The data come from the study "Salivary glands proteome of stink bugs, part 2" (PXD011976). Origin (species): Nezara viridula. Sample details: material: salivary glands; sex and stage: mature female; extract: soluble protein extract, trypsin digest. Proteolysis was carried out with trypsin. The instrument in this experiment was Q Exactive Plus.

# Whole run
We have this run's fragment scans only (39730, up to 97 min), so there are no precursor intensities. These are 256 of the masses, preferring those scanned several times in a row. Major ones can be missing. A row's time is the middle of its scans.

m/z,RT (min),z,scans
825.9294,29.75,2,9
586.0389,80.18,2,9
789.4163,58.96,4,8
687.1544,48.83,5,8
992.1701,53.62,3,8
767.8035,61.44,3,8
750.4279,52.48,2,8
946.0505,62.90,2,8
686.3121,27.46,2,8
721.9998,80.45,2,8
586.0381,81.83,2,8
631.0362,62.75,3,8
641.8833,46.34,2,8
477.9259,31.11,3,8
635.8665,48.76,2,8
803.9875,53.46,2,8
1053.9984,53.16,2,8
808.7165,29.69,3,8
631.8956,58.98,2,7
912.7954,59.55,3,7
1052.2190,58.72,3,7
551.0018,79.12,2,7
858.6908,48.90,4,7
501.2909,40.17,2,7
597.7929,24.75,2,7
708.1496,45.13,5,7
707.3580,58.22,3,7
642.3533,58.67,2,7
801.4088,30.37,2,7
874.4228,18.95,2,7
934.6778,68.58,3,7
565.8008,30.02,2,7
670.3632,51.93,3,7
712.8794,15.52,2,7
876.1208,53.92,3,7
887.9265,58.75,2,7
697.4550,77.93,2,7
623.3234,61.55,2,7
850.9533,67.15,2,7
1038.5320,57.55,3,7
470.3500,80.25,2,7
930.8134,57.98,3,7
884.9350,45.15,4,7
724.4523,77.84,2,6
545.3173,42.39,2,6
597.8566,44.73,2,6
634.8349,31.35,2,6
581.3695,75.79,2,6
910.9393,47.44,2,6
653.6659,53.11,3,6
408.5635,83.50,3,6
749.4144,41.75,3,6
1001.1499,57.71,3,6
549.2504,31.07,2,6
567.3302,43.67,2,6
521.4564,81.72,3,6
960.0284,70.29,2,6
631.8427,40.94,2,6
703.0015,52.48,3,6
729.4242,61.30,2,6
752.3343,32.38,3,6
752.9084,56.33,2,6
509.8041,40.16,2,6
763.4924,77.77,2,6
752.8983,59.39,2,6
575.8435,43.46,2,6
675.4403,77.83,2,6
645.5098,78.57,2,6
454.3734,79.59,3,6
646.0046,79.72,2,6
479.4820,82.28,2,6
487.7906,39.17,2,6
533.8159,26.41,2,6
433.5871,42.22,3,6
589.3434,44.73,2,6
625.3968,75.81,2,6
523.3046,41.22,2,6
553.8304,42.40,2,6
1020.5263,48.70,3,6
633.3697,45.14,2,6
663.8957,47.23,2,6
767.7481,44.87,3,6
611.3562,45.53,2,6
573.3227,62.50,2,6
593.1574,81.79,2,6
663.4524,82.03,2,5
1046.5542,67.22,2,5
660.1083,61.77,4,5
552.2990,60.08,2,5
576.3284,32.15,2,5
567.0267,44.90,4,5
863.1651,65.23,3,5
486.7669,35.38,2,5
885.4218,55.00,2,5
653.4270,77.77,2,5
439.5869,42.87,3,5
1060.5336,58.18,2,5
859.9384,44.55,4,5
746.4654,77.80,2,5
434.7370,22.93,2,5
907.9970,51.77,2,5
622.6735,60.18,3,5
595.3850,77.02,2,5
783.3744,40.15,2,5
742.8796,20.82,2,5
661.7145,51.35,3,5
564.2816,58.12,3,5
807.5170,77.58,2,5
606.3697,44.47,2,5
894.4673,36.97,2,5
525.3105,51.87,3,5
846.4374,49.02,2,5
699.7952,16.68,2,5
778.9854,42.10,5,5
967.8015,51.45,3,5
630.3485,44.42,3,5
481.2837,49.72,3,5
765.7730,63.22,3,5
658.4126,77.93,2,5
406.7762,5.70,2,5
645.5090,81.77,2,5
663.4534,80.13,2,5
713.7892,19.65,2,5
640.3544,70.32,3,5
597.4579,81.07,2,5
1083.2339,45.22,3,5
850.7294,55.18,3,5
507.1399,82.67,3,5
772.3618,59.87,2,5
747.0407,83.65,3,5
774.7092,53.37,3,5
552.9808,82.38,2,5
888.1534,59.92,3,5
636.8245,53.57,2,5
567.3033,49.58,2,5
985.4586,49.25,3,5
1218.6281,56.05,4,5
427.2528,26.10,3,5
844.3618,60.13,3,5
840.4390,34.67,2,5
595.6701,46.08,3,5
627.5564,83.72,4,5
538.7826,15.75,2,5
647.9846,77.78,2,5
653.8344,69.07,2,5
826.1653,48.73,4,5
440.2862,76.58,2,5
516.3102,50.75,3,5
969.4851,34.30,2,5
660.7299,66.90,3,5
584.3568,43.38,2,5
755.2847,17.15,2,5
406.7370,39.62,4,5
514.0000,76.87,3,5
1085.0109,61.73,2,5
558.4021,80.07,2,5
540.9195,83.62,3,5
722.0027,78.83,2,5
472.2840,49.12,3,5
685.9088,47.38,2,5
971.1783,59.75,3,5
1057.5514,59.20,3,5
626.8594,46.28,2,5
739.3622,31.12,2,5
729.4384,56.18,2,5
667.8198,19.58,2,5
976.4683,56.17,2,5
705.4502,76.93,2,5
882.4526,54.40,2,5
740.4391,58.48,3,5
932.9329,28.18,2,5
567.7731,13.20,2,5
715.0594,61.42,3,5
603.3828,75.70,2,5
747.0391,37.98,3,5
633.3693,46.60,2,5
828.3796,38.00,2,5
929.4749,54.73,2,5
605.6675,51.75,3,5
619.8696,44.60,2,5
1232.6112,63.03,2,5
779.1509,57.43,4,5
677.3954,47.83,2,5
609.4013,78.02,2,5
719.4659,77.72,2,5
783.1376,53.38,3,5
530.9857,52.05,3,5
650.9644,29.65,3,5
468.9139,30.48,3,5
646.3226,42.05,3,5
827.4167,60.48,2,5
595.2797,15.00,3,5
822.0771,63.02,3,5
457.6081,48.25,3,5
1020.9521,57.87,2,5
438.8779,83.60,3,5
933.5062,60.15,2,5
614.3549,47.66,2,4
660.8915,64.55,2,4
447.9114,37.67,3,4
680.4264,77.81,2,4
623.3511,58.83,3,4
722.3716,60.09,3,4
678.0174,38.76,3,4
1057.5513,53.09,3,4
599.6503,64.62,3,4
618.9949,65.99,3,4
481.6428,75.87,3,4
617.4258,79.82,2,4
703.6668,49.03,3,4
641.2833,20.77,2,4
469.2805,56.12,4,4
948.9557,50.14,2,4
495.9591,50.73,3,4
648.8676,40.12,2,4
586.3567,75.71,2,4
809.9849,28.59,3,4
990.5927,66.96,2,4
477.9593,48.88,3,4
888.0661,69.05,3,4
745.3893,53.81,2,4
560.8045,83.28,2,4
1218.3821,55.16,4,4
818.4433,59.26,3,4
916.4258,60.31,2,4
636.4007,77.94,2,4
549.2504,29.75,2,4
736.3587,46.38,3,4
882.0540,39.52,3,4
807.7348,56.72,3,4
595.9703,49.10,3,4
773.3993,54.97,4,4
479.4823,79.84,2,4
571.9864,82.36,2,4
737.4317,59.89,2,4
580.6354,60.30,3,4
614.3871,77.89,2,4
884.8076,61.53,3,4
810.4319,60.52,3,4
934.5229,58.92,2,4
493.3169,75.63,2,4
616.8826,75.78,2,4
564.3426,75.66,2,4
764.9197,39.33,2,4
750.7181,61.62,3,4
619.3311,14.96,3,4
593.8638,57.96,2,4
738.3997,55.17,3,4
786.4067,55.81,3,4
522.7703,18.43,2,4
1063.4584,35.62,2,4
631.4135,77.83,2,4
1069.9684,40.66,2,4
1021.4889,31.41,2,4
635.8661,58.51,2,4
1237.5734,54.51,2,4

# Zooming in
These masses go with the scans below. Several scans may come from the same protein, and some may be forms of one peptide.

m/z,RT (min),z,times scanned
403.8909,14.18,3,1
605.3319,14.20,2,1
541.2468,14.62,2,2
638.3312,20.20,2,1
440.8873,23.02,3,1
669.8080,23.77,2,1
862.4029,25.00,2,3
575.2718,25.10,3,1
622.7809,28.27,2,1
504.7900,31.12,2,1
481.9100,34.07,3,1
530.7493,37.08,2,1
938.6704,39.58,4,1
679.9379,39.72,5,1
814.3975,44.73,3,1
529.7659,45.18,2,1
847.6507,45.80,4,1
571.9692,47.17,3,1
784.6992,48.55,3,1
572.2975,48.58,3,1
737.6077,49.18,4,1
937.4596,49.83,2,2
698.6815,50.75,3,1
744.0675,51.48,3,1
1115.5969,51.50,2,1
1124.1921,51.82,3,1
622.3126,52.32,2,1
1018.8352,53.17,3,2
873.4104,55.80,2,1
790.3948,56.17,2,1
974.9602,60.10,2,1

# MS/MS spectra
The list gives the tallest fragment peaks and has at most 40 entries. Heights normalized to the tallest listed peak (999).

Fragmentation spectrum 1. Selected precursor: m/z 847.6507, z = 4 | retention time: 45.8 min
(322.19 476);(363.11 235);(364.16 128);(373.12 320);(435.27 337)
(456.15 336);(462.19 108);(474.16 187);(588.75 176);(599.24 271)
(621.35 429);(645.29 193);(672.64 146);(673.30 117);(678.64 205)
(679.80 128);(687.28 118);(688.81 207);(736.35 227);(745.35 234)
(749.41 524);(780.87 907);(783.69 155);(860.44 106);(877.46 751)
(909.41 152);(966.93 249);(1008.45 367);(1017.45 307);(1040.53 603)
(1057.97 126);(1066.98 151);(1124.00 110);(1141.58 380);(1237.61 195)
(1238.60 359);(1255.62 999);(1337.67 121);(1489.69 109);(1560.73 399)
Assignment: C(cam)MAVHPQSQHLSLAPC(cam)DTVNTYQQWIFR
Confidence: near certain
Annotated peaks:
322.19: y2
363.11: b3
373.12: internal-PC(cam)D
435.27: y3
462.19: b4
474.16: internal-PC(cam)DT
588.75: b10(2+)
599.24: b5
621.35: y4
645.29: b11(2+)
678.64: b18(3+)
679.80: b12-H2O(2+)
687.28: internal-PC(cam)DTVN
688.81: b12(2+)
736.35: b13-H2O(2+)
745.35: b13(2+)
749.41: y5
780.87: b14(2+)
860.44: y6-NH3
877.46: y6
909.41: b16(2+)
966.93: b17(2+)
1008.45: b18-H2O(2+)
1017.45: b18(2+)
1040.53: y7
1057.97: b19-H2O(2+)
1066.98: b19(2+)
1124.00: b20(2+)
1141.58: y8
1237.61: y9-H2O
1238.60: y9-NH3
1255.62: y9
1337.67: y10-NH3
1489.69: b13
1560.73: b14

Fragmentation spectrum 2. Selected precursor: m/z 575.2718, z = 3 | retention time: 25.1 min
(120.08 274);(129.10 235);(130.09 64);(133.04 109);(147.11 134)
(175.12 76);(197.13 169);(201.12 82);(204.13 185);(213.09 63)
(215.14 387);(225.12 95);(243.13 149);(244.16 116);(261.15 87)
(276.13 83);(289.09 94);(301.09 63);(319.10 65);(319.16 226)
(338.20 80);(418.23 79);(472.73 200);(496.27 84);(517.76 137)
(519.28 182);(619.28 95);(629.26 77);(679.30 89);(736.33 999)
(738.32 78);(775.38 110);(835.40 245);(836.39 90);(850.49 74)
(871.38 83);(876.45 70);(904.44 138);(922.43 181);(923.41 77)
Assignment: EILGTC(cam)QSVGC(cam)TVDGK
Confidence: near certain
Annotated peaks:
129.10: y1-H2O
130.09: y1-NH3
133.04: immonium C(cam)
147.11: y1
201.12: internal-TV
204.13: y2
215.14: a2
225.12: b2-H2O
243.13: b2
289.09: internal-C(cam)Q
301.09: internal-GTC(cam)-H2O
319.10: internal-GTC(cam)
319.16: y3
338.20: b3-H2O
418.23: y4
496.27: b5-H2O
519.28: y5
736.33: y7
835.40: y8
922.43: y9

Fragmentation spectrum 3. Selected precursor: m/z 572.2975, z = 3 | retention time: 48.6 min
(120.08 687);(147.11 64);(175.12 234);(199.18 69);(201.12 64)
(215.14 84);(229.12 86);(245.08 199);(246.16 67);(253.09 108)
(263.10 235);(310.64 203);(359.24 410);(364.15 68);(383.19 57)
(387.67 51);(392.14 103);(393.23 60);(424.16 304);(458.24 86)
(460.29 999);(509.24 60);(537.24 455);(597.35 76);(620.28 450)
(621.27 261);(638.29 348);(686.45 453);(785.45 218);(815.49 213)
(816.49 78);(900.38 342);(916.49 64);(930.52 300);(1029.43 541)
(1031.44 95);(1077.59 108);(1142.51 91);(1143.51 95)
Assignment: HN(deam)GNLTFDEILTIAR
Confidence: very likely
Annotated peaks:
120.08: immonium F
175.12: y1
215.14: internal-LT
245.08: internal-DE
246.16: y2
253.09: b2
263.10: internal-FD
310.64: b6-H2O(2+)
359.24: y3
364.15: internal-TFD
392.14: internal-FDE
424.16: b4
460.29: y4
509.24: a5
537.24: b5
620.28: b6-H2O
638.29: b6
686.45: y6
815.49: y7
900.38: b8
930.52: y8
1029.43: b9
1077.59: y9
1142.51: b10
1143.51: b10 isotope

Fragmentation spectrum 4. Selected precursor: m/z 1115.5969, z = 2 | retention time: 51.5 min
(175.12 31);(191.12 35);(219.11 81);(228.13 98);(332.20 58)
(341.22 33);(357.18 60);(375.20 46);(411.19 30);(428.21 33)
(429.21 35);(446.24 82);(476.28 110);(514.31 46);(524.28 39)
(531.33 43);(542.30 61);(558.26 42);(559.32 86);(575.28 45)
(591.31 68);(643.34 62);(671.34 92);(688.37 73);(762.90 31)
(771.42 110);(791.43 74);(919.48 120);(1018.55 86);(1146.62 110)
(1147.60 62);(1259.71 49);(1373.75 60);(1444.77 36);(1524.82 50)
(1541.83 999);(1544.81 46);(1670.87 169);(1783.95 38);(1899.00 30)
Assignment: AFLNLEPANLQVQSLDSTIR with an M+1 precursor
Confidence: near certain
Annotated peaks:
175.12: y1
191.12: a2
219.11: b2
228.13: internal-LN
332.20: b3
341.22: internal-LNL
357.18: internal-NLE
375.20: internal-FLN
429.21: b4-NH3
446.24: b4
476.28: y4
531.33: a5
542.30: b5-NH3
559.32: b5
591.31: y5
671.34: b6-NH3
688.37: b6
762.90: y14-NH3(2+)
771.42: y14(2+)
791.43: y7
919.48: y8
1018.55: y9
1146.62: y10
1259.71: y11
1373.75: y12
1444.77: y13
1541.83: y14
1670.87: y15
1783.95: y16

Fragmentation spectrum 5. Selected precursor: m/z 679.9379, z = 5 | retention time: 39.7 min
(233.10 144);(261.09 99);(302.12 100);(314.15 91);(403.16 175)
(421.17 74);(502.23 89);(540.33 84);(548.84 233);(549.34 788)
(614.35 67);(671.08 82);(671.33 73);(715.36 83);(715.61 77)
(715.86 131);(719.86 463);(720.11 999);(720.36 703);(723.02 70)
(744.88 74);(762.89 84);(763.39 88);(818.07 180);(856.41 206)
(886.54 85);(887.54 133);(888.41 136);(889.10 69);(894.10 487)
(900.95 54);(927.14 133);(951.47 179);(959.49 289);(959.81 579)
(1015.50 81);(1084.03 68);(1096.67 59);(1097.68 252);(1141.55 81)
Assignment: STMTVPVIDGIDHQTFEVRPVYQEGHHFR
Confidence: very likely
Annotated peaks:
302.12: b3-H2O
403.16: b4-H2O
421.17: b4
502.23: b5-H2O
723.02: y17(3+)
762.89: y12(2+)
763.39: y12(2+) isotope
818.07: y20(3+)
856.41: y21(3+)
894.10: y22(3+)
900.95: y14(2+)
927.14: y23(3+)
951.47: y15(2+)
1015.50: y16(2+)
1084.03: y17(2+)
1141.55: y18(2+)

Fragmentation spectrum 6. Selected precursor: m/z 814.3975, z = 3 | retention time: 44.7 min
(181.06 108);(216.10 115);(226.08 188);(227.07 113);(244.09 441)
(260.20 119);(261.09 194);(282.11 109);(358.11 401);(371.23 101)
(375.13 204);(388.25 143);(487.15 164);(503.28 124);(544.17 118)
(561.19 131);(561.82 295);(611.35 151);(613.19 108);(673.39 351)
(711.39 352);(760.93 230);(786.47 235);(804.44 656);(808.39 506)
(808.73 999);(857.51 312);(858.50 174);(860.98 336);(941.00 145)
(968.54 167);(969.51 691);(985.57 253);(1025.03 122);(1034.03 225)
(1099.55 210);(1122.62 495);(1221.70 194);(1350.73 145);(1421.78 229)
Assignment: QDMEGC(cam)LSVAEVHQALGLDQLK
Confidence: near certain
Annotated peaks:
216.10: a2
226.08: b2-H2O
227.07: b2-NH3
244.09: b2
260.20: y2
261.09: internal-ME
358.11: b3-NH3
371.23: y3-NH3
375.13: b3
388.25: y3
487.15: b4-NH3
503.28: y4
544.17: b5-NH3
561.19: b5
561.82: y10(2+)
611.35: y11(2+)
673.39: y6
711.39: y13(2+)
760.93: y14(2+)
786.47: y7
804.44: y15(2+)
808.39: precursor-H2O(3+)
808.73: precursor-NH3(3+)
857.51: y8
860.98: y16(2+)
941.00: y17(2+)
968.54: y9-NH3
969.51: y18(2+)
985.57: y9
1025.03: y19-H2O(2+)
1034.03: y19(2+)
1099.55: y20(2+)
1122.62: y10
1221.70: y11
1350.73: y12
1421.78: y13

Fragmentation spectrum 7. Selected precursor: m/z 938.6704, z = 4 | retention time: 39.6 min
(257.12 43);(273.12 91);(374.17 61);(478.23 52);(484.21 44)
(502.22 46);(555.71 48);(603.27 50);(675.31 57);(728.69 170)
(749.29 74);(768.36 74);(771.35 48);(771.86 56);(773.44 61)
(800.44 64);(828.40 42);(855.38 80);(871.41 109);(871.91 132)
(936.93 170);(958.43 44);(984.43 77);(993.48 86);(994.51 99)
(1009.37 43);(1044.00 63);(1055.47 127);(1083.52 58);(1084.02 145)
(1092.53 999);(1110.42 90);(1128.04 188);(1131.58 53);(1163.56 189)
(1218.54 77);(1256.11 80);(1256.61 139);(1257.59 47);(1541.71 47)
Assignment: NSATQTC(cam)MDTMGQAAPTLMSLSYC(cam)HGHGNNQLVR
Confidence: near certain
Annotated peaks:
257.12: internal-GQA
273.12: b3
374.17: b4
484.21: b5-H2O
502.22: b5
603.27: b6
728.69: y19(3+)
771.35: y13(2+)
771.86: y13(2+) isotope
800.44: y7
871.41: y15(2+)
871.91: y15(2+) isotope
936.93: y16(2+)
993.48: y17(2+)
994.51: y9
1009.37: b9
1044.00: y18(2+)
1083.52: y19-H2O(2+)
1084.02: y19-NH3(2+)
1092.53: y19(2+)
1110.42: b10
1128.04: y20(2+)
1131.58: y10
1163.56: y21(2+)
1256.11: y23(2+)
1256.61: y23(2+) isotope
1541.71: y13
Probably co-isolated: VASGYPGYYPSVIGGGAYAESGYDQSAK (3+), giving b5 478.23, y7 768.36, y8 855.38, b9 958.43, y9 984.43, y10 1055.47

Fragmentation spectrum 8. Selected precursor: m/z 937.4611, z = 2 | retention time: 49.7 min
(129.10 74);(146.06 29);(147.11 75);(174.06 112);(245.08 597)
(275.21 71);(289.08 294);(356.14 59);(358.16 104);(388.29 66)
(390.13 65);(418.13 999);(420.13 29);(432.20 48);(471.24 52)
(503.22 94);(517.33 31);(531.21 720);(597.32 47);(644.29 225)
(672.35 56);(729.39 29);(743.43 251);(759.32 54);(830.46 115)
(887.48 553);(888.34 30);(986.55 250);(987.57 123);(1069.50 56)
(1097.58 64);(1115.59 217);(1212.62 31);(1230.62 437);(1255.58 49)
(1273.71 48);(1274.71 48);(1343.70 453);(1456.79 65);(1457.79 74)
Assignment: (ac)-MDEILDEVGSPEELKK
Confidence: near certain
Annotated peaks:
129.10: y1-H2O
146.06: a1
147.11: y1
174.06: b1
245.08: internal-DE
275.21: y2
289.08: b2
356.14: internal-PEE
358.16: internal-DEI
388.29: y3
390.13: a3
418.13: b3
471.24: internal-DEIL
503.22: a4
517.33: y4
531.21: b4
597.32: internal-PEELK
644.29: b5
672.35: y12(2+)
743.43: y6
759.32: b6
830.46: y7
887.48: y8
986.55: y9
1097.58: y10-H2O
1115.59: y10
1212.62: y11-H2O
1230.62: y11
1343.70: y12
1456.79: y13
1457.79: y13 isotope

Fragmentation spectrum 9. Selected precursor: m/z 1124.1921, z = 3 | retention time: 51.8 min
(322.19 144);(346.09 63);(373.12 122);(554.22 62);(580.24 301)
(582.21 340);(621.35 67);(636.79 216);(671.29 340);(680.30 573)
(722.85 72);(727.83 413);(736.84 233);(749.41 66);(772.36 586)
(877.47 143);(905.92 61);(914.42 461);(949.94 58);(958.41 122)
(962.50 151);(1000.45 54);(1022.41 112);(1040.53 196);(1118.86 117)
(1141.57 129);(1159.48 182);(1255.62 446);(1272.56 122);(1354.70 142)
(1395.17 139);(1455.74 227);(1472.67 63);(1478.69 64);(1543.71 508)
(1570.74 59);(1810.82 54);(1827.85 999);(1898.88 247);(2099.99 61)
Relative to scan 1, the neutral mass is about 17.02 Da lighter. Shared peaks include scan 1's y2, y4, y5, y6, y7, y8 and y9. Moved by the same mass, divided by the ion's charge: that scan's b3 to 346.09, b5 to 582.21, b10(2+) to 580.24, b11(2+) to 636.79, b12(2+) to 680.30.
Assignment: C(pyrocam)MAVHPQSQHLSLAPC(cam)DTVNTYQQWIFR
Confidence: likely
Annotated peaks:
322.19: y2
346.09: b3
373.12: internal-PC(cam)D
554.22: a5
580.24: b10(2+)
582.21: b5
621.35: y4
636.79: b11(2+)
671.29: b12-H2O(2+)
680.30: b12(2+)
727.83: b13-H2O(2+)
736.84: b13(2+)
749.41: y5
772.36: b14(2+)
877.47: y6
905.92: y14-NH3(2+)
914.42: y14(2+)
949.94: y15(2+)
958.41: b17(2+)
1022.41: b9
1040.53: y7
1141.57: y8
1159.48: b10
1255.62: y9
1272.56: b11
1354.70: y10
1395.17: y23(2+)
1455.74: y11
1472.67: b13
1543.71: b14
1570.74: y12
1810.82: y14-NH3
1827.85: y14
1898.88: y15

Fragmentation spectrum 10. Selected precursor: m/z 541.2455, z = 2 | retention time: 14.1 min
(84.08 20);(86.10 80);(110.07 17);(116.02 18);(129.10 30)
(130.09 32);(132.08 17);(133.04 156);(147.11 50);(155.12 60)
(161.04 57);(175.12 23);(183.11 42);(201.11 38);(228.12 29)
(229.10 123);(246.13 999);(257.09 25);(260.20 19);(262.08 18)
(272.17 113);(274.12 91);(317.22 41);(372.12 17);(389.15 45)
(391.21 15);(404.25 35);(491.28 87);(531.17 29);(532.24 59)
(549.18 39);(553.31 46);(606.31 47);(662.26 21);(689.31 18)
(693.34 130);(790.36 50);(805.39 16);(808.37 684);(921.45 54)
Assignment: C(cam)IDSDSSGIK
Confidence: near certain
Annotated peaks:
84.08: immonium K-NH3
86.10: immonium L/I
129.10: y1-H2O
130.09: y1-NH3
133.04: a1
147.11: y1
246.13: a2
260.20: y2
274.12: b2
317.22: y3
389.15: b3
404.25: y4
491.28: y5
532.24: precursor-H2O(2+)
606.31: y6
693.34: y7
790.36: y8-H2O
808.37: y8
921.45: y9

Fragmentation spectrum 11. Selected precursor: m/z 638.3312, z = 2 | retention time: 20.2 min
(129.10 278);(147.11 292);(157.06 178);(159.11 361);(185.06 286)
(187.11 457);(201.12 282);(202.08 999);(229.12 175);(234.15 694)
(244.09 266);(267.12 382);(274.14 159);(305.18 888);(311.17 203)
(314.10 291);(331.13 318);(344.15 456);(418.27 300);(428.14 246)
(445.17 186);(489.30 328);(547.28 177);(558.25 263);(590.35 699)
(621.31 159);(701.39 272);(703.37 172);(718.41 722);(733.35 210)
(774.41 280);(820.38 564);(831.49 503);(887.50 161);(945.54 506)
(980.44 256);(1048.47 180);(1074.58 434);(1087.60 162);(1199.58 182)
Assignment: SNENLQTAIASK
Confidence: near certain
Annotated peaks:
129.10: y1-H2O
147.11: y1
185.06: b2-NH3
202.08: b2
234.15: y2
244.09: internal-NE
305.18: y3
314.10: b3-NH3
331.13: b3
418.27: y4
428.14: b4-NH3
445.17: b4
489.30: y5
558.25: b5
590.35: y6
701.39: y7-NH3
718.41: y7
831.49: y8
945.54: y9
1074.58: y10
Probably co-isolated: LDDLSADTAEAR (2+), giving b2 229.12, b3 344.15, y5 547.28, y7 733.35, y8 820.38

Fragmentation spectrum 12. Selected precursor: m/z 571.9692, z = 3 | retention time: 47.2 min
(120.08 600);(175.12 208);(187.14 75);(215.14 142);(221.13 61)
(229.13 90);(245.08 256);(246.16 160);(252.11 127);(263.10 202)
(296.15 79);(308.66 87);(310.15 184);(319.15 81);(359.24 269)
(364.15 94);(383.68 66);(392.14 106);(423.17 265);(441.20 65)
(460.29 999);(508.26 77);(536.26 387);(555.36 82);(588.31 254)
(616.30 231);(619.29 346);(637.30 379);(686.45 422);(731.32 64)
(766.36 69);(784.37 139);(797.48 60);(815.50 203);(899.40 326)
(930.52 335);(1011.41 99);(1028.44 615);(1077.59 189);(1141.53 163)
Compared with scan 3, this peptide measures about 0.98 Da lighter. The peaks in common include that scan's y1, y2, y3, y4, y6, y7, y8 and y9. Shifted by that mass: that scan's b2 to 252.11, b4 to 423.17, b5 to 536.26, b6 to 637.30, b8 to 899.40.
Assignment: HNGNLTFDEILTIAR
Confidence: near certain
Annotated peaks:
120.08: immonium F
175.12: y1
187.14: internal-LT-CO
215.14: internal-LT
229.13: y2-NH3
245.08: internal-DE
246.16: y2
252.11: b2
263.10: internal-FD
310.15: b6-H2O(2+)
319.15: b6(2+)
359.24: y3
364.15: internal-TFD
383.68: b7-H2O(2+)
392.14: internal-FDE
423.17: b4
441.20: b8-H2O(2+)
460.29: y4
508.26: a5
536.26: b5
555.36: y5-H2O
619.29: b6-H2O
637.30: b6
686.45: y6
766.36: b7-H2O
784.37: b7
797.48: y7-H2O
815.50: y7
899.40: b8
930.52: y8
1011.41: b9-NH3
1028.44: b9
1077.59: y9
1141.53: b10

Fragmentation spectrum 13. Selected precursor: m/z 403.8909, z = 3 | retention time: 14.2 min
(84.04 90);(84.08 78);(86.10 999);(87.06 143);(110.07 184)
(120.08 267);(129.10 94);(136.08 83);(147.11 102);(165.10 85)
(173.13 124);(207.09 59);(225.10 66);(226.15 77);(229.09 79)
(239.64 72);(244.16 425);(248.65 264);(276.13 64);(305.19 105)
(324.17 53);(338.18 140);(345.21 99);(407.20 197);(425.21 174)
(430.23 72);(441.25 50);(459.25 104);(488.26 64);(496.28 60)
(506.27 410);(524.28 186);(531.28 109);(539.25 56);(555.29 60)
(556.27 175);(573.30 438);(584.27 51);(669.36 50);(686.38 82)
Assignment: TVHSVINNTPK
Confidence: near certain
Annotated peaks:
84.08: immonium K-NH3
86.10: immonium L/I
87.06: immonium N
110.07: immonium H
129.10: y1-H2O
147.11: y1
173.13: a2
207.09: internal-HS-H2O
225.10: internal-HS
226.15: y2-H2O
229.09: internal-NN
244.16: y2
324.17: internal-VHS
338.18: b3
345.21: y3
407.20: b4-H2O
425.21: b4
441.25: y4-H2O
459.25: y4
496.28: a5
506.27: b5-H2O
524.28: b5
555.29: y5-H2O
556.27: y5-NH3
573.30: y5
669.36: y6-NH3
686.38: y6

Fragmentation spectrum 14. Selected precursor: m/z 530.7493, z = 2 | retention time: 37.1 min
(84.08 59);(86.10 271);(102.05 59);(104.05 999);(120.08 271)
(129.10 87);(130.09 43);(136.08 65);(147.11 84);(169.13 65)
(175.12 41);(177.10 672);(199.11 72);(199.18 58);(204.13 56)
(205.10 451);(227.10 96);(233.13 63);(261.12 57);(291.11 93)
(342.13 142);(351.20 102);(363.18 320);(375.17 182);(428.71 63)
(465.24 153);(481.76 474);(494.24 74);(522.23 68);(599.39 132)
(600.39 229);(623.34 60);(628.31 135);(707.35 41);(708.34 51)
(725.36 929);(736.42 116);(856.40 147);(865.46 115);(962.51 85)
Assignment: GFMPYNFGK
Confidence: near certain
Annotated peaks:
84.08: immonium K-NH3
104.05: immonium M
120.08: immonium F
129.10: y1-H2O
130.09: y1-NH3
136.08: immonium Y
147.11: y1
177.10: a2
204.13: y2
205.10: b2
233.13: y4(2+)
261.12: internal-PY
351.20: y3
363.18: y6(2+)
375.17: internal-PYN
428.71: y7(2+)
465.24: y4
522.23: precursor-NH3(2+)
628.31: y5
708.34: y6-NH3
725.36: y6
856.40: y7
Probably co-isolated: VPELTEFVK (2+), giving y5 623.34, y6 736.42, y7 865.46, y8 962.51

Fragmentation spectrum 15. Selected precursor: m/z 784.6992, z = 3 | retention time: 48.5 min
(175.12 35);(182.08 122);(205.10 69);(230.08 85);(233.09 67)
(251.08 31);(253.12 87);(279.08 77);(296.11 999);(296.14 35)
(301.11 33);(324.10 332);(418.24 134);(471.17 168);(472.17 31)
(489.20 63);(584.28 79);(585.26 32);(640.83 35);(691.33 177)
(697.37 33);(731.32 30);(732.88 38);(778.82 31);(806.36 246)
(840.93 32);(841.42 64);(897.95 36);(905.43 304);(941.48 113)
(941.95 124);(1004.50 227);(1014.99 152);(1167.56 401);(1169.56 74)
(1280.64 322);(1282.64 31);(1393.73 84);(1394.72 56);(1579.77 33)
Assignment: C(cam)YFSNTDAIIYVVDSADKDR
Confidence: near certain
Annotated peaks:
175.12: y1
296.11: a2
324.10: b2
418.24: y3
471.17: b3
584.28: y10(2+)
640.83: y11(2+)
691.33: y6
697.37: y12(2+)
732.88: y13(2+)
806.36: y7
840.93: y15(2+)
841.42: y15(2+) isotope
897.95: y16(2+)
905.43: y8
1004.50: y9
1014.99: y18(2+)
1167.56: y10
1280.64: y11
1393.73: y12
1579.77: y14

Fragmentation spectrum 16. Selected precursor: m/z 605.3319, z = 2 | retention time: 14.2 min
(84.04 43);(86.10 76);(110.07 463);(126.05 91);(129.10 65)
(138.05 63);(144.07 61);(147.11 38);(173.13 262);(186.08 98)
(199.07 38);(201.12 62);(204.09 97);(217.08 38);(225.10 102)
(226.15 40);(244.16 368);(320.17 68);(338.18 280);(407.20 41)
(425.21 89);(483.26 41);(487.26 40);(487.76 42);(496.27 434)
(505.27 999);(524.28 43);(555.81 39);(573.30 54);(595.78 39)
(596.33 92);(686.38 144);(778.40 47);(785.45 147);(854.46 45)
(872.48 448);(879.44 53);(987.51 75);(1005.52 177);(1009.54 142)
The same neutral mass as scan 13, in a different charge state and at about the same time. The peaks in common include that scan's b3, b4, b5, y1, y2, y5 and y6.
Assignment: TVHSVINNTPK
Confidence: near certain
Annotated peaks:
86.10: immonium L/I
110.07: immonium H
129.10: y1-H2O
147.11: y1
173.13: a2
201.12: b2
225.10: internal-HS
226.15: y2-H2O
244.16: y2
320.17: b3-H2O
338.18: b3
407.20: b4-H2O
425.21: b4
496.27: y9-H2O(2+)
505.27: y9(2+)
524.28: b5
573.30: y5
596.33: precursor-H2O(2+)
686.38: y6
785.45: y7
872.48: y8
1009.54: y9

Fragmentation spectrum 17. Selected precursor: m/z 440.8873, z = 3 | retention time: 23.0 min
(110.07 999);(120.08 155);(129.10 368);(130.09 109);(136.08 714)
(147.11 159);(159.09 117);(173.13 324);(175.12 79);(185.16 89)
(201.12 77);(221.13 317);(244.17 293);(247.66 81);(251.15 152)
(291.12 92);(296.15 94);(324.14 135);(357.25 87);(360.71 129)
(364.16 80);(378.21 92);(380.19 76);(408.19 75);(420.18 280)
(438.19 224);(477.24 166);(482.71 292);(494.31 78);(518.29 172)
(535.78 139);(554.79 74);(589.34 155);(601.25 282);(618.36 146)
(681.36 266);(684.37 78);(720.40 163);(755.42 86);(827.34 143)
Assignment: HWNYPEHLPK
Confidence: near certain
Annotated peaks:
110.07: immonium H
129.10: y1-H2O
130.09: y1-NH3
136.08: immonium Y
147.11: y1
159.09: immonium W
244.17: y2
247.66: y4(2+)
251.15: internal-HL
296.15: a2
324.14: b2
357.25: y3
360.71: y6(2+)
364.16: internal-PEH
380.19: internal-EHL
420.18: b3-H2O
438.19: b3
477.24: internal-PEHL
482.71: b7(2+)
494.31: y4
601.25: b4
720.40: y6
827.34: b6

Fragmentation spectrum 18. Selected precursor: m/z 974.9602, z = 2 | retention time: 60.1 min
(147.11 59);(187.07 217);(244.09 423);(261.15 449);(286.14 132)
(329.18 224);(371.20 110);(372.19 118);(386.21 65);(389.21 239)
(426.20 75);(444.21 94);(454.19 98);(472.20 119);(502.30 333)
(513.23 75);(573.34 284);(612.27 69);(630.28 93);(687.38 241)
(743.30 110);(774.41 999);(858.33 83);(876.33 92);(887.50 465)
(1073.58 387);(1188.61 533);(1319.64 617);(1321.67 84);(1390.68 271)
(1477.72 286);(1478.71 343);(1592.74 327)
Assignment: GEGLDSAMDWLSNALQNK
Confidence: near certain
Annotated peaks:
147.11: y1
187.07: b2
244.09: b3
261.15: y2
286.14: internal-GLD
371.20: y3-H2O
372.19: y3-NH3
386.21: internal-LSNA
389.21: y3
444.21: a5
454.19: b5-H2O
472.20: b5
502.30: y4
573.34: y5
612.27: b7-H2O
630.28: b7
687.38: y6
743.30: b8-H2O
774.41: y7
858.33: b9-H2O
876.33: b9
887.50: y8
1073.58: y9
1188.61: y10
1319.64: y11
1390.68: y12
1477.72: y13
1478.71: y13 isotope
1592.74: y14

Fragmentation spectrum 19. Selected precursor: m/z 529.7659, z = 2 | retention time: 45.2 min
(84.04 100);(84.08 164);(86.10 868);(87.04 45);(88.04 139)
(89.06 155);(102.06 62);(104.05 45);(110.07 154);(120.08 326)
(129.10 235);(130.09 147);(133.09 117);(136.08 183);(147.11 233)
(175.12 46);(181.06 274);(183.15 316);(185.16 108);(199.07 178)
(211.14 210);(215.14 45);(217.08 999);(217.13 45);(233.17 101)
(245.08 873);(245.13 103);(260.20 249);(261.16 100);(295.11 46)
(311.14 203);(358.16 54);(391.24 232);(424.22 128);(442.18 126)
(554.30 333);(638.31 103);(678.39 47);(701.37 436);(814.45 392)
Assignment: DELFYMLK
Confidence: near certain
Annotated peaks:
84.04: immonium E-H2O
84.08: immonium K-NH3
86.10: immonium L/I
88.04: a1
102.06: immonium E
104.05: immonium M
120.08: immonium F
129.10: y1-H2O
130.09: y1-NH3
136.08: immonium Y
147.11: y1
217.08: a2
217.13: internal-ML-CO
233.17: internal-LF-CO
245.08: b2
245.13: internal-ML
260.20: y2
261.16: internal-LF
295.11: internal-YM
311.14: internal-FY
358.16: b3
391.24: y3
424.22: internal-LFY
442.18: internal-FYM
554.30: y4
701.37: y5
814.45: y6

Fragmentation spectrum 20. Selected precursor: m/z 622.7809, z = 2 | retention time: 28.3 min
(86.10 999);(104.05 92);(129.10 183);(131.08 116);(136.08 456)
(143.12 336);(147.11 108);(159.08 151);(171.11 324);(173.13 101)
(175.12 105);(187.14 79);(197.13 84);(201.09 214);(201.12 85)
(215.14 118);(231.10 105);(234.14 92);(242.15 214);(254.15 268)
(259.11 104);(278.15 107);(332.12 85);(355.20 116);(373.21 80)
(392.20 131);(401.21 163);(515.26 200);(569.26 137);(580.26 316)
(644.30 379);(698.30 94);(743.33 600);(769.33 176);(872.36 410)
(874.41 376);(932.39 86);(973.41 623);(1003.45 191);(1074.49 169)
Assignment: ASLTEYGMNMK
Confidence: very likely
Annotated peaks:
86.10: immonium L/I
104.05: immonium M
129.10: y1-H2O
131.08: a2
136.08: immonium Y
147.11: y1
159.08: b2
173.13: internal-SL-CO
187.14: internal-LT-CO
197.13: internal-LT-H2O
201.12: internal-SL
215.14: internal-LT
231.10: internal-TE
254.15: b3-H2O
278.15: y2
355.20: b4-H2O
373.21: b4
392.20: y3
580.26: y5
743.33: y6
872.36: y7
973.41: y8

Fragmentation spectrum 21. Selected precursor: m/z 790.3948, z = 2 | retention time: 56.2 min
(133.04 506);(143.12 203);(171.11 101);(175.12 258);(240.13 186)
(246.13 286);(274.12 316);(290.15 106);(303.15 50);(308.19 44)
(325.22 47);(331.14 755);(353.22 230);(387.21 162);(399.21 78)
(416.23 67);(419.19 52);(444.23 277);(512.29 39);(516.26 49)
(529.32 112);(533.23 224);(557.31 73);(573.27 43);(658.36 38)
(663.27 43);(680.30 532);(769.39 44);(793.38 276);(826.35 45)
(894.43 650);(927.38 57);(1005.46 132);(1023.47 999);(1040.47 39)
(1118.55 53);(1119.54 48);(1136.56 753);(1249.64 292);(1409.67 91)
Assignment: GIC(cam)LLETIFNEDR
Confidence: near certain
Annotated peaks:
133.04: immonium C(cam)
143.12: a2
171.11: b2
175.12: y1
246.13: internal-IC(cam)-CO
274.12: internal-IC(cam)
290.15: y2
303.15: a3
331.14: b3
387.21: internal-IC(cam)L
416.23: a4
419.19: y3
444.23: b4
529.32: a5
533.23: y4
557.31: b5
663.27: y5-NH3
680.30: y5
769.39: b7-H2O
793.38: y6
894.43: y7
1005.46: y8-H2O
1023.47: y8
1118.55: y9-H2O
1119.54: y9-NH3
1136.56: y9
1249.64: y10
1409.67: y11

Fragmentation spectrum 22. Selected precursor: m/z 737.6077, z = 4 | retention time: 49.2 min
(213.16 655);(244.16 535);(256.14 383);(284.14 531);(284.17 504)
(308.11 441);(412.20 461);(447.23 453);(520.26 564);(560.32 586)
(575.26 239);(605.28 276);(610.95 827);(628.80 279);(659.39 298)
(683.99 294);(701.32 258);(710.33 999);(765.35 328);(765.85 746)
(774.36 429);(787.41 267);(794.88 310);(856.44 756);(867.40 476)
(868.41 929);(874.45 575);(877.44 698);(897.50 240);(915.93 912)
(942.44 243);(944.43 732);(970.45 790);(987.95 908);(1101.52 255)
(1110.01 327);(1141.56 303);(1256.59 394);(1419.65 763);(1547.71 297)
Assignment: LVFC(cam)PLGSVSGPWQYDEDTHVLYHK
Confidence: near certain
Annotated peaks:
213.16: b2
256.14: internal-PW-CO
284.14: internal-PW
284.17: y2
308.11: internal-FC(cam)
412.20: internal-PWQ
447.23: y3
520.26: b4
560.32: y4
575.26: internal-PWQY
610.95: y14(3+)
628.80: y10(2+)
659.39: y5
701.32: y11-H2O(2+)
710.33: y11(2+)
765.35: y12-H2O(2+)
765.85: y12-NH3(2+)
774.36: y12(2+)
787.41: b7
856.44: b8-H2O
867.40: y13(2+)
874.45: b8
897.50: y7
915.93: y14(2+)
944.43: y15(2+)
987.95: y16(2+)
1141.56: y9
1256.59: y10
1419.65: y11
1547.71: y12

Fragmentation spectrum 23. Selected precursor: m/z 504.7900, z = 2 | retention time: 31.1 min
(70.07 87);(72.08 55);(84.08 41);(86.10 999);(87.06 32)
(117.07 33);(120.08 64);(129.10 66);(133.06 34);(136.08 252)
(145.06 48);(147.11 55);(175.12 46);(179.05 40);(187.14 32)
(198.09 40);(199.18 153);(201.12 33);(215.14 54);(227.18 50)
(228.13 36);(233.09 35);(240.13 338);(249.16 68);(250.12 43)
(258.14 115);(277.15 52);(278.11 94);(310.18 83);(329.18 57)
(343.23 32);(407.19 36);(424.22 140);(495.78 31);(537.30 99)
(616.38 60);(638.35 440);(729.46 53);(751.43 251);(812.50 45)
Assignment: GSLITINYK
Confidence: near certain
Annotated peaks:
84.08: immonium K-NH3
86.10: immonium L/I
87.06: immonium N
117.07: a2
129.10: y1-H2O
136.08: immonium Y
145.06: b2
147.11: y1
187.14: internal-IT-CO
199.18: internal-LI-CO
201.12: internal-SL
215.14: internal-IT
227.18: internal-LI
228.13: internal-IN
240.13: b3-H2O
250.12: internal-NY-CO
258.14: b3
278.11: internal-NY
310.18: y2
329.18: internal-TIN
407.19: y3-NH3
424.22: y3
495.78: precursor-H2O(2+)
537.30: y4
638.35: y5
751.43: y6

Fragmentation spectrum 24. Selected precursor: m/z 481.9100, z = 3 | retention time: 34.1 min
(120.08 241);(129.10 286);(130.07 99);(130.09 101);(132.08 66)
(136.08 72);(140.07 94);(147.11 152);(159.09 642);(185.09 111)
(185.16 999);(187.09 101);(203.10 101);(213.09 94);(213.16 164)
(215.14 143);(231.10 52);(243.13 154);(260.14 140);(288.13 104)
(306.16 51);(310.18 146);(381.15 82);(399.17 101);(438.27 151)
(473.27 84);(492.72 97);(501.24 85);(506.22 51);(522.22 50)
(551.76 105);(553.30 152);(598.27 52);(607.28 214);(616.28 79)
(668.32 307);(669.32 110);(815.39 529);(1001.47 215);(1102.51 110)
Assignment: VIETWFDDKYK
Confidence: near certain
Annotated peaks:
120.08: immonium F
129.10: y1-H2O
130.09: y1-NH3
136.08: immonium Y
147.11: y1
159.09: immonium W
185.16: a2
203.10: internal-ET-CO
213.09: internal-ET-H2O
213.16: b2
215.14: internal-IE-CO
231.10: internal-ET
243.13: internal-IE
260.14: internal-TW-CO
288.13: internal-TW
310.18: y2
438.27: y3
492.72: y7-NH3(2+)
501.24: y7(2+)
506.22: internal-FDDK
522.22: internal-DDKY
551.76: y8(2+)
553.30: y4
607.28: y9-H2O(2+)
616.28: y9(2+)
668.32: y5
815.39: y6
1001.47: y7
1102.51: y8

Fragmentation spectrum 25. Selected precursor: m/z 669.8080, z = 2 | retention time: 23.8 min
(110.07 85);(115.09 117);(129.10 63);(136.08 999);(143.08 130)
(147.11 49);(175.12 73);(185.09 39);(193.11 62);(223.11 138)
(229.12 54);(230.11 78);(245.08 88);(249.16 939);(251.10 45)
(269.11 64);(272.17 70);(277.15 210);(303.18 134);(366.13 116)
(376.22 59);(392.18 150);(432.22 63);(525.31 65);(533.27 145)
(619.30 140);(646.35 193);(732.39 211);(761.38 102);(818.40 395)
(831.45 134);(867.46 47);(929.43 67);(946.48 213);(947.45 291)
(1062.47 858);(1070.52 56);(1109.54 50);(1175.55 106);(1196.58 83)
Assignment: YLDEGDLTEQR
Confidence: very likely
Annotated peaks:
136.08: immonium Y
175.12: y1
229.12: internal-LD
245.08: internal-DE
249.16: a2
277.15: b2
303.18: y2
392.18: b3
432.22: y3
533.27: y4
646.35: y5
761.38: y6
818.40: y7
929.43: y8-H2O
947.45: y8
1062.47: y9
1175.55: y10

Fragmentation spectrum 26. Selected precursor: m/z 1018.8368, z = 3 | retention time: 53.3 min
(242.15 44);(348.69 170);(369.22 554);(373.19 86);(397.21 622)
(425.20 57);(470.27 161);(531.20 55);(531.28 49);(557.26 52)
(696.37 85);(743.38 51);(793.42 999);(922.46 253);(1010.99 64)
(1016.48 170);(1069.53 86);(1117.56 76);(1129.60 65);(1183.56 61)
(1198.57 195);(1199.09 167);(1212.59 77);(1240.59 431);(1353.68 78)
Assignment: QIMIQESADPVFVNELGNFEPPETPPR
Confidence: near certain
Annotated peaks:
242.15: b2
348.69: y6(2+)
369.22: y3
373.19: b3
397.21: y7(2+)
425.20: internal-PPET
470.27: y4
696.37: y6
743.38: b6
793.42: y7
922.46: y8
1016.48: b9
1069.53: y9
1212.59: b11
1240.59: y11
1353.68: y12

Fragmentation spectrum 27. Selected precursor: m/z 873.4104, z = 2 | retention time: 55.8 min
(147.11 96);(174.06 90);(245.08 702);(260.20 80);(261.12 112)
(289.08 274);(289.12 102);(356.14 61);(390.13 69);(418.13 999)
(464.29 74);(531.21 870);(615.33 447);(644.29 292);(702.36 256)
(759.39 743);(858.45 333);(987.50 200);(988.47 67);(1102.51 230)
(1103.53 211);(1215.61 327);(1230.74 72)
Relative to scan 8, this peptide measures about 128.10 Da lighter. Recurring here: scan 8's b1, b2, b3, b4, b5 and y1. Moved by the same mass: scan 8's y3 to 260.20 (y2 here), y6 to 615.33 (y5 here), y7 to 702.36 (y6 here), y8 to 759.39 (y7 here), y9 to 858.45 (y8 here).
Assignment: (ac)-MDEILDEVGSPEELK
Confidence: near certain
Annotated peaks:
147.11: y1
174.06: b1
245.08: internal-DE
260.20: y2
289.08: b2
356.14: internal-PEE
390.13: a3
418.13: b3
531.21: b4
615.33: y5
644.29: b5
702.36: y6
759.39: y7
858.45: y8
987.50: y9
1215.61: y11

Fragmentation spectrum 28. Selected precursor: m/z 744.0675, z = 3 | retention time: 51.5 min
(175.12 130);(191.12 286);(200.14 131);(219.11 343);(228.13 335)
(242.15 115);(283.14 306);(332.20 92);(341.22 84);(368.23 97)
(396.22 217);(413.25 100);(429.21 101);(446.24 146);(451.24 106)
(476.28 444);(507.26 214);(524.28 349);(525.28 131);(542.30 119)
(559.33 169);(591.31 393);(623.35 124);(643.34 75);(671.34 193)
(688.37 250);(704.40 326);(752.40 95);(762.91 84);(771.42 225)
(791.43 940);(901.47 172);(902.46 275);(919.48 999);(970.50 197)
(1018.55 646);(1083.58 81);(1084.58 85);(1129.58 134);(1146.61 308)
Assignment: AFLNLEPANLQVQSLDSTIR with an M+1 precursor
Confidence: near certain
Annotated peaks:
175.12: y1
191.12: a2
200.14: internal-LN-CO
219.11: b2
228.13: internal-LN
242.15: internal-LQ
283.14: internal-PAN
332.20: b3
341.22: internal-LNL
396.22: internal-PANL
429.21: b4-NH3
446.24: b4
451.24: y8-H2O(2+)
476.28: y4
524.28: internal-PANLQ
542.30: b5-NH3
559.33: b5
591.31: y5
623.35: internal-PANLQV
671.34: b6-NH3
688.37: b6
704.40: y6
762.91: y14-NH3(2+)
771.42: y14(2+)
791.43: y7
901.47: y8-H2O
902.46: y8-NH3
919.48: y8
970.50: b9
1018.55: y9
1083.58: b10
1084.58: b10 isotope
1129.58: y10-NH3
1146.61: y10

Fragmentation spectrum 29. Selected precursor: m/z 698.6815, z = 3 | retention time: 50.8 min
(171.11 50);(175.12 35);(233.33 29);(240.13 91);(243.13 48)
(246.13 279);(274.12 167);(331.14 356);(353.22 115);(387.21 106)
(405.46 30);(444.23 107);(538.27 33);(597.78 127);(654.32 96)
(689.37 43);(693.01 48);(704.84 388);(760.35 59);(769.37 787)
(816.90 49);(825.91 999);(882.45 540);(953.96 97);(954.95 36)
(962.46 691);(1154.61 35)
Against scan 21, the neutral mass is about 514.25 Da heavier. Recurring here: scan 21's b2, b3, b4 and y1.
Assignment: GIC(cam)LLETIFNEDREQTR
Confidence: near certain
Annotated peaks:
171.11: b2
175.12: y1
243.13: internal-LE
246.13: internal-IC(cam)-CO
274.12: internal-IC(cam)
331.14: b3
387.21: internal-IC(cam)L
444.23: b4
597.78: y9(2+)
654.32: y10(2+)
689.37: y5
693.01: precursor-NH3(3+)
704.84: y11(2+)
760.35: y12-H2O(2+)
769.37: y12(2+)
816.90: y13-H2O(2+)
825.91: y13(2+)
882.45: y14(2+)
962.46: y15(2+)

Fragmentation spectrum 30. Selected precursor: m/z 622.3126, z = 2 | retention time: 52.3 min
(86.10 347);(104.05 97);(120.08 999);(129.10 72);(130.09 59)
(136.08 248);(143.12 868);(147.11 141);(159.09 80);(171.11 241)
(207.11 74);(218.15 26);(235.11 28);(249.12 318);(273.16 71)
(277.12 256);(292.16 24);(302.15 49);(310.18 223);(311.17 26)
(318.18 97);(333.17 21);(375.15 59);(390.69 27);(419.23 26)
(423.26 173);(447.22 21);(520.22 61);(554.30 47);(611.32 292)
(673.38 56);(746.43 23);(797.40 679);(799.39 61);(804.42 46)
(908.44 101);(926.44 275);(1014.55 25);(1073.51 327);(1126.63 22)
Assignment: GIFEWGMLYK
Confidence: near certain
Annotated peaks:
86.10: immonium L/I
104.05: immonium M
120.08: immonium F
129.10: y1-H2O
130.09: y1-NH3
136.08: immonium Y
143.12: a2
147.11: y1
159.09: immonium W
171.11: b2
249.12: internal-FE-CO
277.12: internal-FE
292.16: y2-H2O
302.15: internal-GML
310.18: y2
318.18: b3
375.15: internal-WGM
390.69: y6-NH3(2+)
419.23: a4
423.26: y3
447.22: b4
520.22: internal-FEWG
554.30: y4
611.32: y5
797.40: y6
908.44: y7-H2O
926.44: y7
1073.51: y8

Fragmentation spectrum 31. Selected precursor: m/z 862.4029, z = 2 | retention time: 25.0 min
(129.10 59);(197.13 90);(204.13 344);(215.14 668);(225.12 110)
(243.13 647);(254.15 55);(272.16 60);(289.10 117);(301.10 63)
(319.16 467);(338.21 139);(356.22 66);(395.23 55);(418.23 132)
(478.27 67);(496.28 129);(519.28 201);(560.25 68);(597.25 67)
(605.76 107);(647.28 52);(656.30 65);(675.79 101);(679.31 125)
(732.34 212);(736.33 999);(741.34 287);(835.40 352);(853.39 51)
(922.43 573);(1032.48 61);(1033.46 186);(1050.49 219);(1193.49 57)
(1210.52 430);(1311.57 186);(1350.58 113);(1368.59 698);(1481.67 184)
Same neutral mass as scan 2, at another charge and at about the same time. The peaks in common include scan 2's b2, y2, y3, y4, y5, y7, y8 and y9.
Assignment: EILGTC(cam)QSVGC(cam)TVDGK
Confidence: near certain
Annotated peaks:
129.10: y1-H2O
204.13: y2
215.14: a2
225.12: b2-H2O
243.13: b2
254.15: internal-LGT-H2O
272.16: internal-LGT
289.10: internal-C(cam)Q
319.16: y3
338.21: b3-H2O
356.22: b3
395.23: b4-H2O
418.23: y4
496.28: b5-H2O
519.28: y5
597.25: y11-NH3(2+)
605.76: y11(2+)
647.28: y12-H2O(2+)
675.79: y13-H2O(2+)
679.31: y6
732.34: y14-H2O(2+)
736.33: y7
741.34: y14(2+)
835.40: y8
853.39: precursor-H2O(2+)
922.43: y9
1032.48: y10-H2O
1033.46: y10-NH3
1050.49: y10
1193.49: y11-NH3
1210.52: y11
1311.57: y12
1350.58: y13-H2O
1368.59: y13
1481.67: y14

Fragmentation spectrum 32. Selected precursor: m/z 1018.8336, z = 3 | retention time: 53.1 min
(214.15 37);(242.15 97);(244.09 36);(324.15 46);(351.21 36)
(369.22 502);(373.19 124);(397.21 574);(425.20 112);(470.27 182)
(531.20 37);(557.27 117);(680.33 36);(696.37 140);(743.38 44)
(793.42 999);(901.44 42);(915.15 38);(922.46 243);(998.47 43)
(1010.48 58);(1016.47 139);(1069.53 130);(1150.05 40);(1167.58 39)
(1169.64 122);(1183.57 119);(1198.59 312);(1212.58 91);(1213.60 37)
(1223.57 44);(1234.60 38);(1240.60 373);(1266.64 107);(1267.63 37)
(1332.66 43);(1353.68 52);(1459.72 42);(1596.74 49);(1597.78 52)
Same precursor as scan 26 and at about the same time. Shared peaks include that scan's y4, y6, y7, y7(2+), y8, y9, y11 and y12.
Assignment: QIMIQESADPVFVNELGNFEPPETPPR
Confidence: near certain
Annotated peaks:
214.15: a2
242.15: b2
244.09: internal-NE
324.15: internal-EPP
351.21: y3-H2O
369.22: y3
373.19: b3
397.21: y7(2+)
425.20: internal-PPET
470.27: y4
696.37: y6
743.38: b6
793.42: y7
901.44: b8
922.46: y8
998.47: b9-H2O
1016.47: b9
1069.53: y9
1183.57: y10
1212.58: b11
1223.57: y11-NH3
1240.60: y11
1332.66: y24-H2O(2+)
1353.68: y12
1596.74: y14

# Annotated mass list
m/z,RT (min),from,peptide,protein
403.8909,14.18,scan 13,TVHSVINNTPK,Polypeptide N-acetylgalactosaminyltransferase (A0A9P0MST1)
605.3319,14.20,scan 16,TVHSVINNTPK,Polypeptide N-acetylgalactosaminyltransferase (A0A9P0MST1)
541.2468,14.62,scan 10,C(cam)IDSDSSGIK,Polypeptide N-acetylgalactosaminyltransferase (A0A9P0MST1)
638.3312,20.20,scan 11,SNENLQTAIASK,Polypeptide N-acetylgalactosaminyltransferase (A0A9P0MST1)
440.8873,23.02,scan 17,HWNYPEHLPK,Polypeptide N-acetylgalactosaminyltransferase (A0A9P0MST1)
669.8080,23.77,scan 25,YLDEGDLTEQR,Polypeptide N-acetylgalactosaminyltransferase (A0A9P0MST1)
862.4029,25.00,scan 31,EILGTC(cam)QSVGC(cam)TVDGK,Large ribosomal subunit protein uL11 (A0A9P0HGB5)
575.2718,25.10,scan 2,EILGTC(cam)QSVGC(cam)TVDGK,Large ribosomal subunit protein uL11 (A0A9P0HGB5)
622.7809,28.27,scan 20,ASLTEYGMNMK,Polypeptide N-acetylgalactosaminyltransferase (A0A9P0MST1)
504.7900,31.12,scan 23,GSLITINYK,Polypeptide N-acetylgalactosaminyltransferase (A0A9P0MST1)
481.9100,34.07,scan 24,VIETWFDDKYK,Polypeptide N-acetylgalactosaminyltransferase (A0A9P0MST1)
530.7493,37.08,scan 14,GFMPYNFGK,Polypeptide N-acetylgalactosaminyltransferase (A0A9P0MST1)
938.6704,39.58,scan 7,NSATQTC(cam)MDTMGQAAPTLMSLSYC(cam)HGHGNNQLVR,Polypeptide N-acetylgalactosaminyltransferase (A0A9P0MST1)
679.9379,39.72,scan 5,STMTVPVIDGIDHQTFEVRPVYQEGHHFR,Polypeptide N-acetylgalactosaminyltransferase (A0A9P0MST1)
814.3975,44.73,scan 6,QDMEGC(cam)LSVAEVHQALGLDQLK,ADP-ribosylation factor-like protein 1 (A0A9P0HC57)
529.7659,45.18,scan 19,DELFYMLK,ADP-ribosylation factor-like protein 1 (A0A9P0HC57)
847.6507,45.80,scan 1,C(cam)MAVHPQSQHLSLAPC(cam)DTVNTYQQWIFR,Polypeptide N-acetylgalactosaminyltransferase (A0A9P0MST1)
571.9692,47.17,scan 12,HNGNLTFDEILTIAR,Large ribosomal subunit protein uL11 (A0A9P0HGB5)
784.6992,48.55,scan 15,C(cam)YFSNTDAIIYVVDSADKDR,ADP-ribosylation factor-like protein 1 (A0A9P0HC57)
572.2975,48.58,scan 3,HN(deam)GNLTFDEILTIAR,Large ribosomal subunit protein uL11 (A0A9P0HGB5)
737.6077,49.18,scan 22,LVFC(cam)PLGSVSGPWQYDEDTHVLYHK,Polypeptide N-acetylgalactosaminyltransferase (A0A9P0MST1)
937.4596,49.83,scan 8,(ac)-MDEILDEVGSPEELKK,Mitochondrial fission 1 protein (A0A9P0E1W2)
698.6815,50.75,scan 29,GIC(cam)LLETIFNEDREQTR,Mitochondrial fission 1 protein (A0A9P0E1W2)
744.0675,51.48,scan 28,AFLNLEPANLQVQSLDSTIR with an M+1 precursor,Mitochondrial fission 1 protein (A0A9P0E1W2)
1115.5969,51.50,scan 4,AFLNLEPANLQVQSLDSTIR with an M+1 precursor,Mitochondrial fission 1 protein (A0A9P0E1W2)
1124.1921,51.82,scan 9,C(pyrocam)MAVHPQSQHLSLAPC(cam)DTVNTYQQWIFR (uncertain),"Polypeptide N-acetylgalactosaminyltransferase (A0A9P0MST1), if the peptide is right"
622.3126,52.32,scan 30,GIFEWGMLYK,Polypeptide N-acetylgalactosaminyltransferase (A0A9P0MST1)
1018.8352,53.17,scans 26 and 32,QIMIQESADPVFVNELGNFEPPETPPR,Polypeptide N-acetylgalactosaminyltransferase (A0A9P0MST1)
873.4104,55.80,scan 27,(ac)-MDEILDEVGSPEELK,Mitochondrial fission 1 protein (A0A9P0E1W2)
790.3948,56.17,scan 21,GIC(cam)LLETIFNEDR,Mitochondrial fission 1 protein (A0A9P0E1W2)
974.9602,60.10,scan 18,GEGLDSAMDWLSNALQNK,ADP-ribosylation factor-like protein 1 (A0A9P0HC57)

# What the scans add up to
- Scans 1, 5, 7, 10, 11, 13, 14, 16, 17, 20, 22, 23, 24, 25, 26, 30 and 32: 15 peptides of Polypeptide N-acetylgalactosaminyltransferase (NEZAVI_LOCUS12276, A0A9P0MST1). These scans cover residues 32-70, 92-102, 123-132, 150-160, 246-284, 365-373, 380-388, 390-400, 412-422, 462-495, 508-542 and 547-574 of its 579 residues. Scan 9 may belong here too.
- Scans 2, 3, 12 and 31: 2 peptides of Large ribosomal subunit protein uL11 (NEZAVI_LOCUS10491, A0A9P0HGB5). These scans cover residues 100-114 and 131-146 of its 165 residues.
- Scans 4, 8, 21, 27, 28 and 29: 5 peptides of Mitochondrial fission 1 protein (NEZAVI_LOCUS817, A0A9P0E1W2). These scans cover residues 1-16, 54-70 and 96-115 of its 149 residues.
- Scans 6, 15, 18 and 19: 4 peptides of ADP-ribosylation factor-like protein 1 (NEZAVI_LOCUS8792, A0A9P0HC57). These scans cover residues 63-82, 88-95, 111-132 and 146-163 of its 164 residues.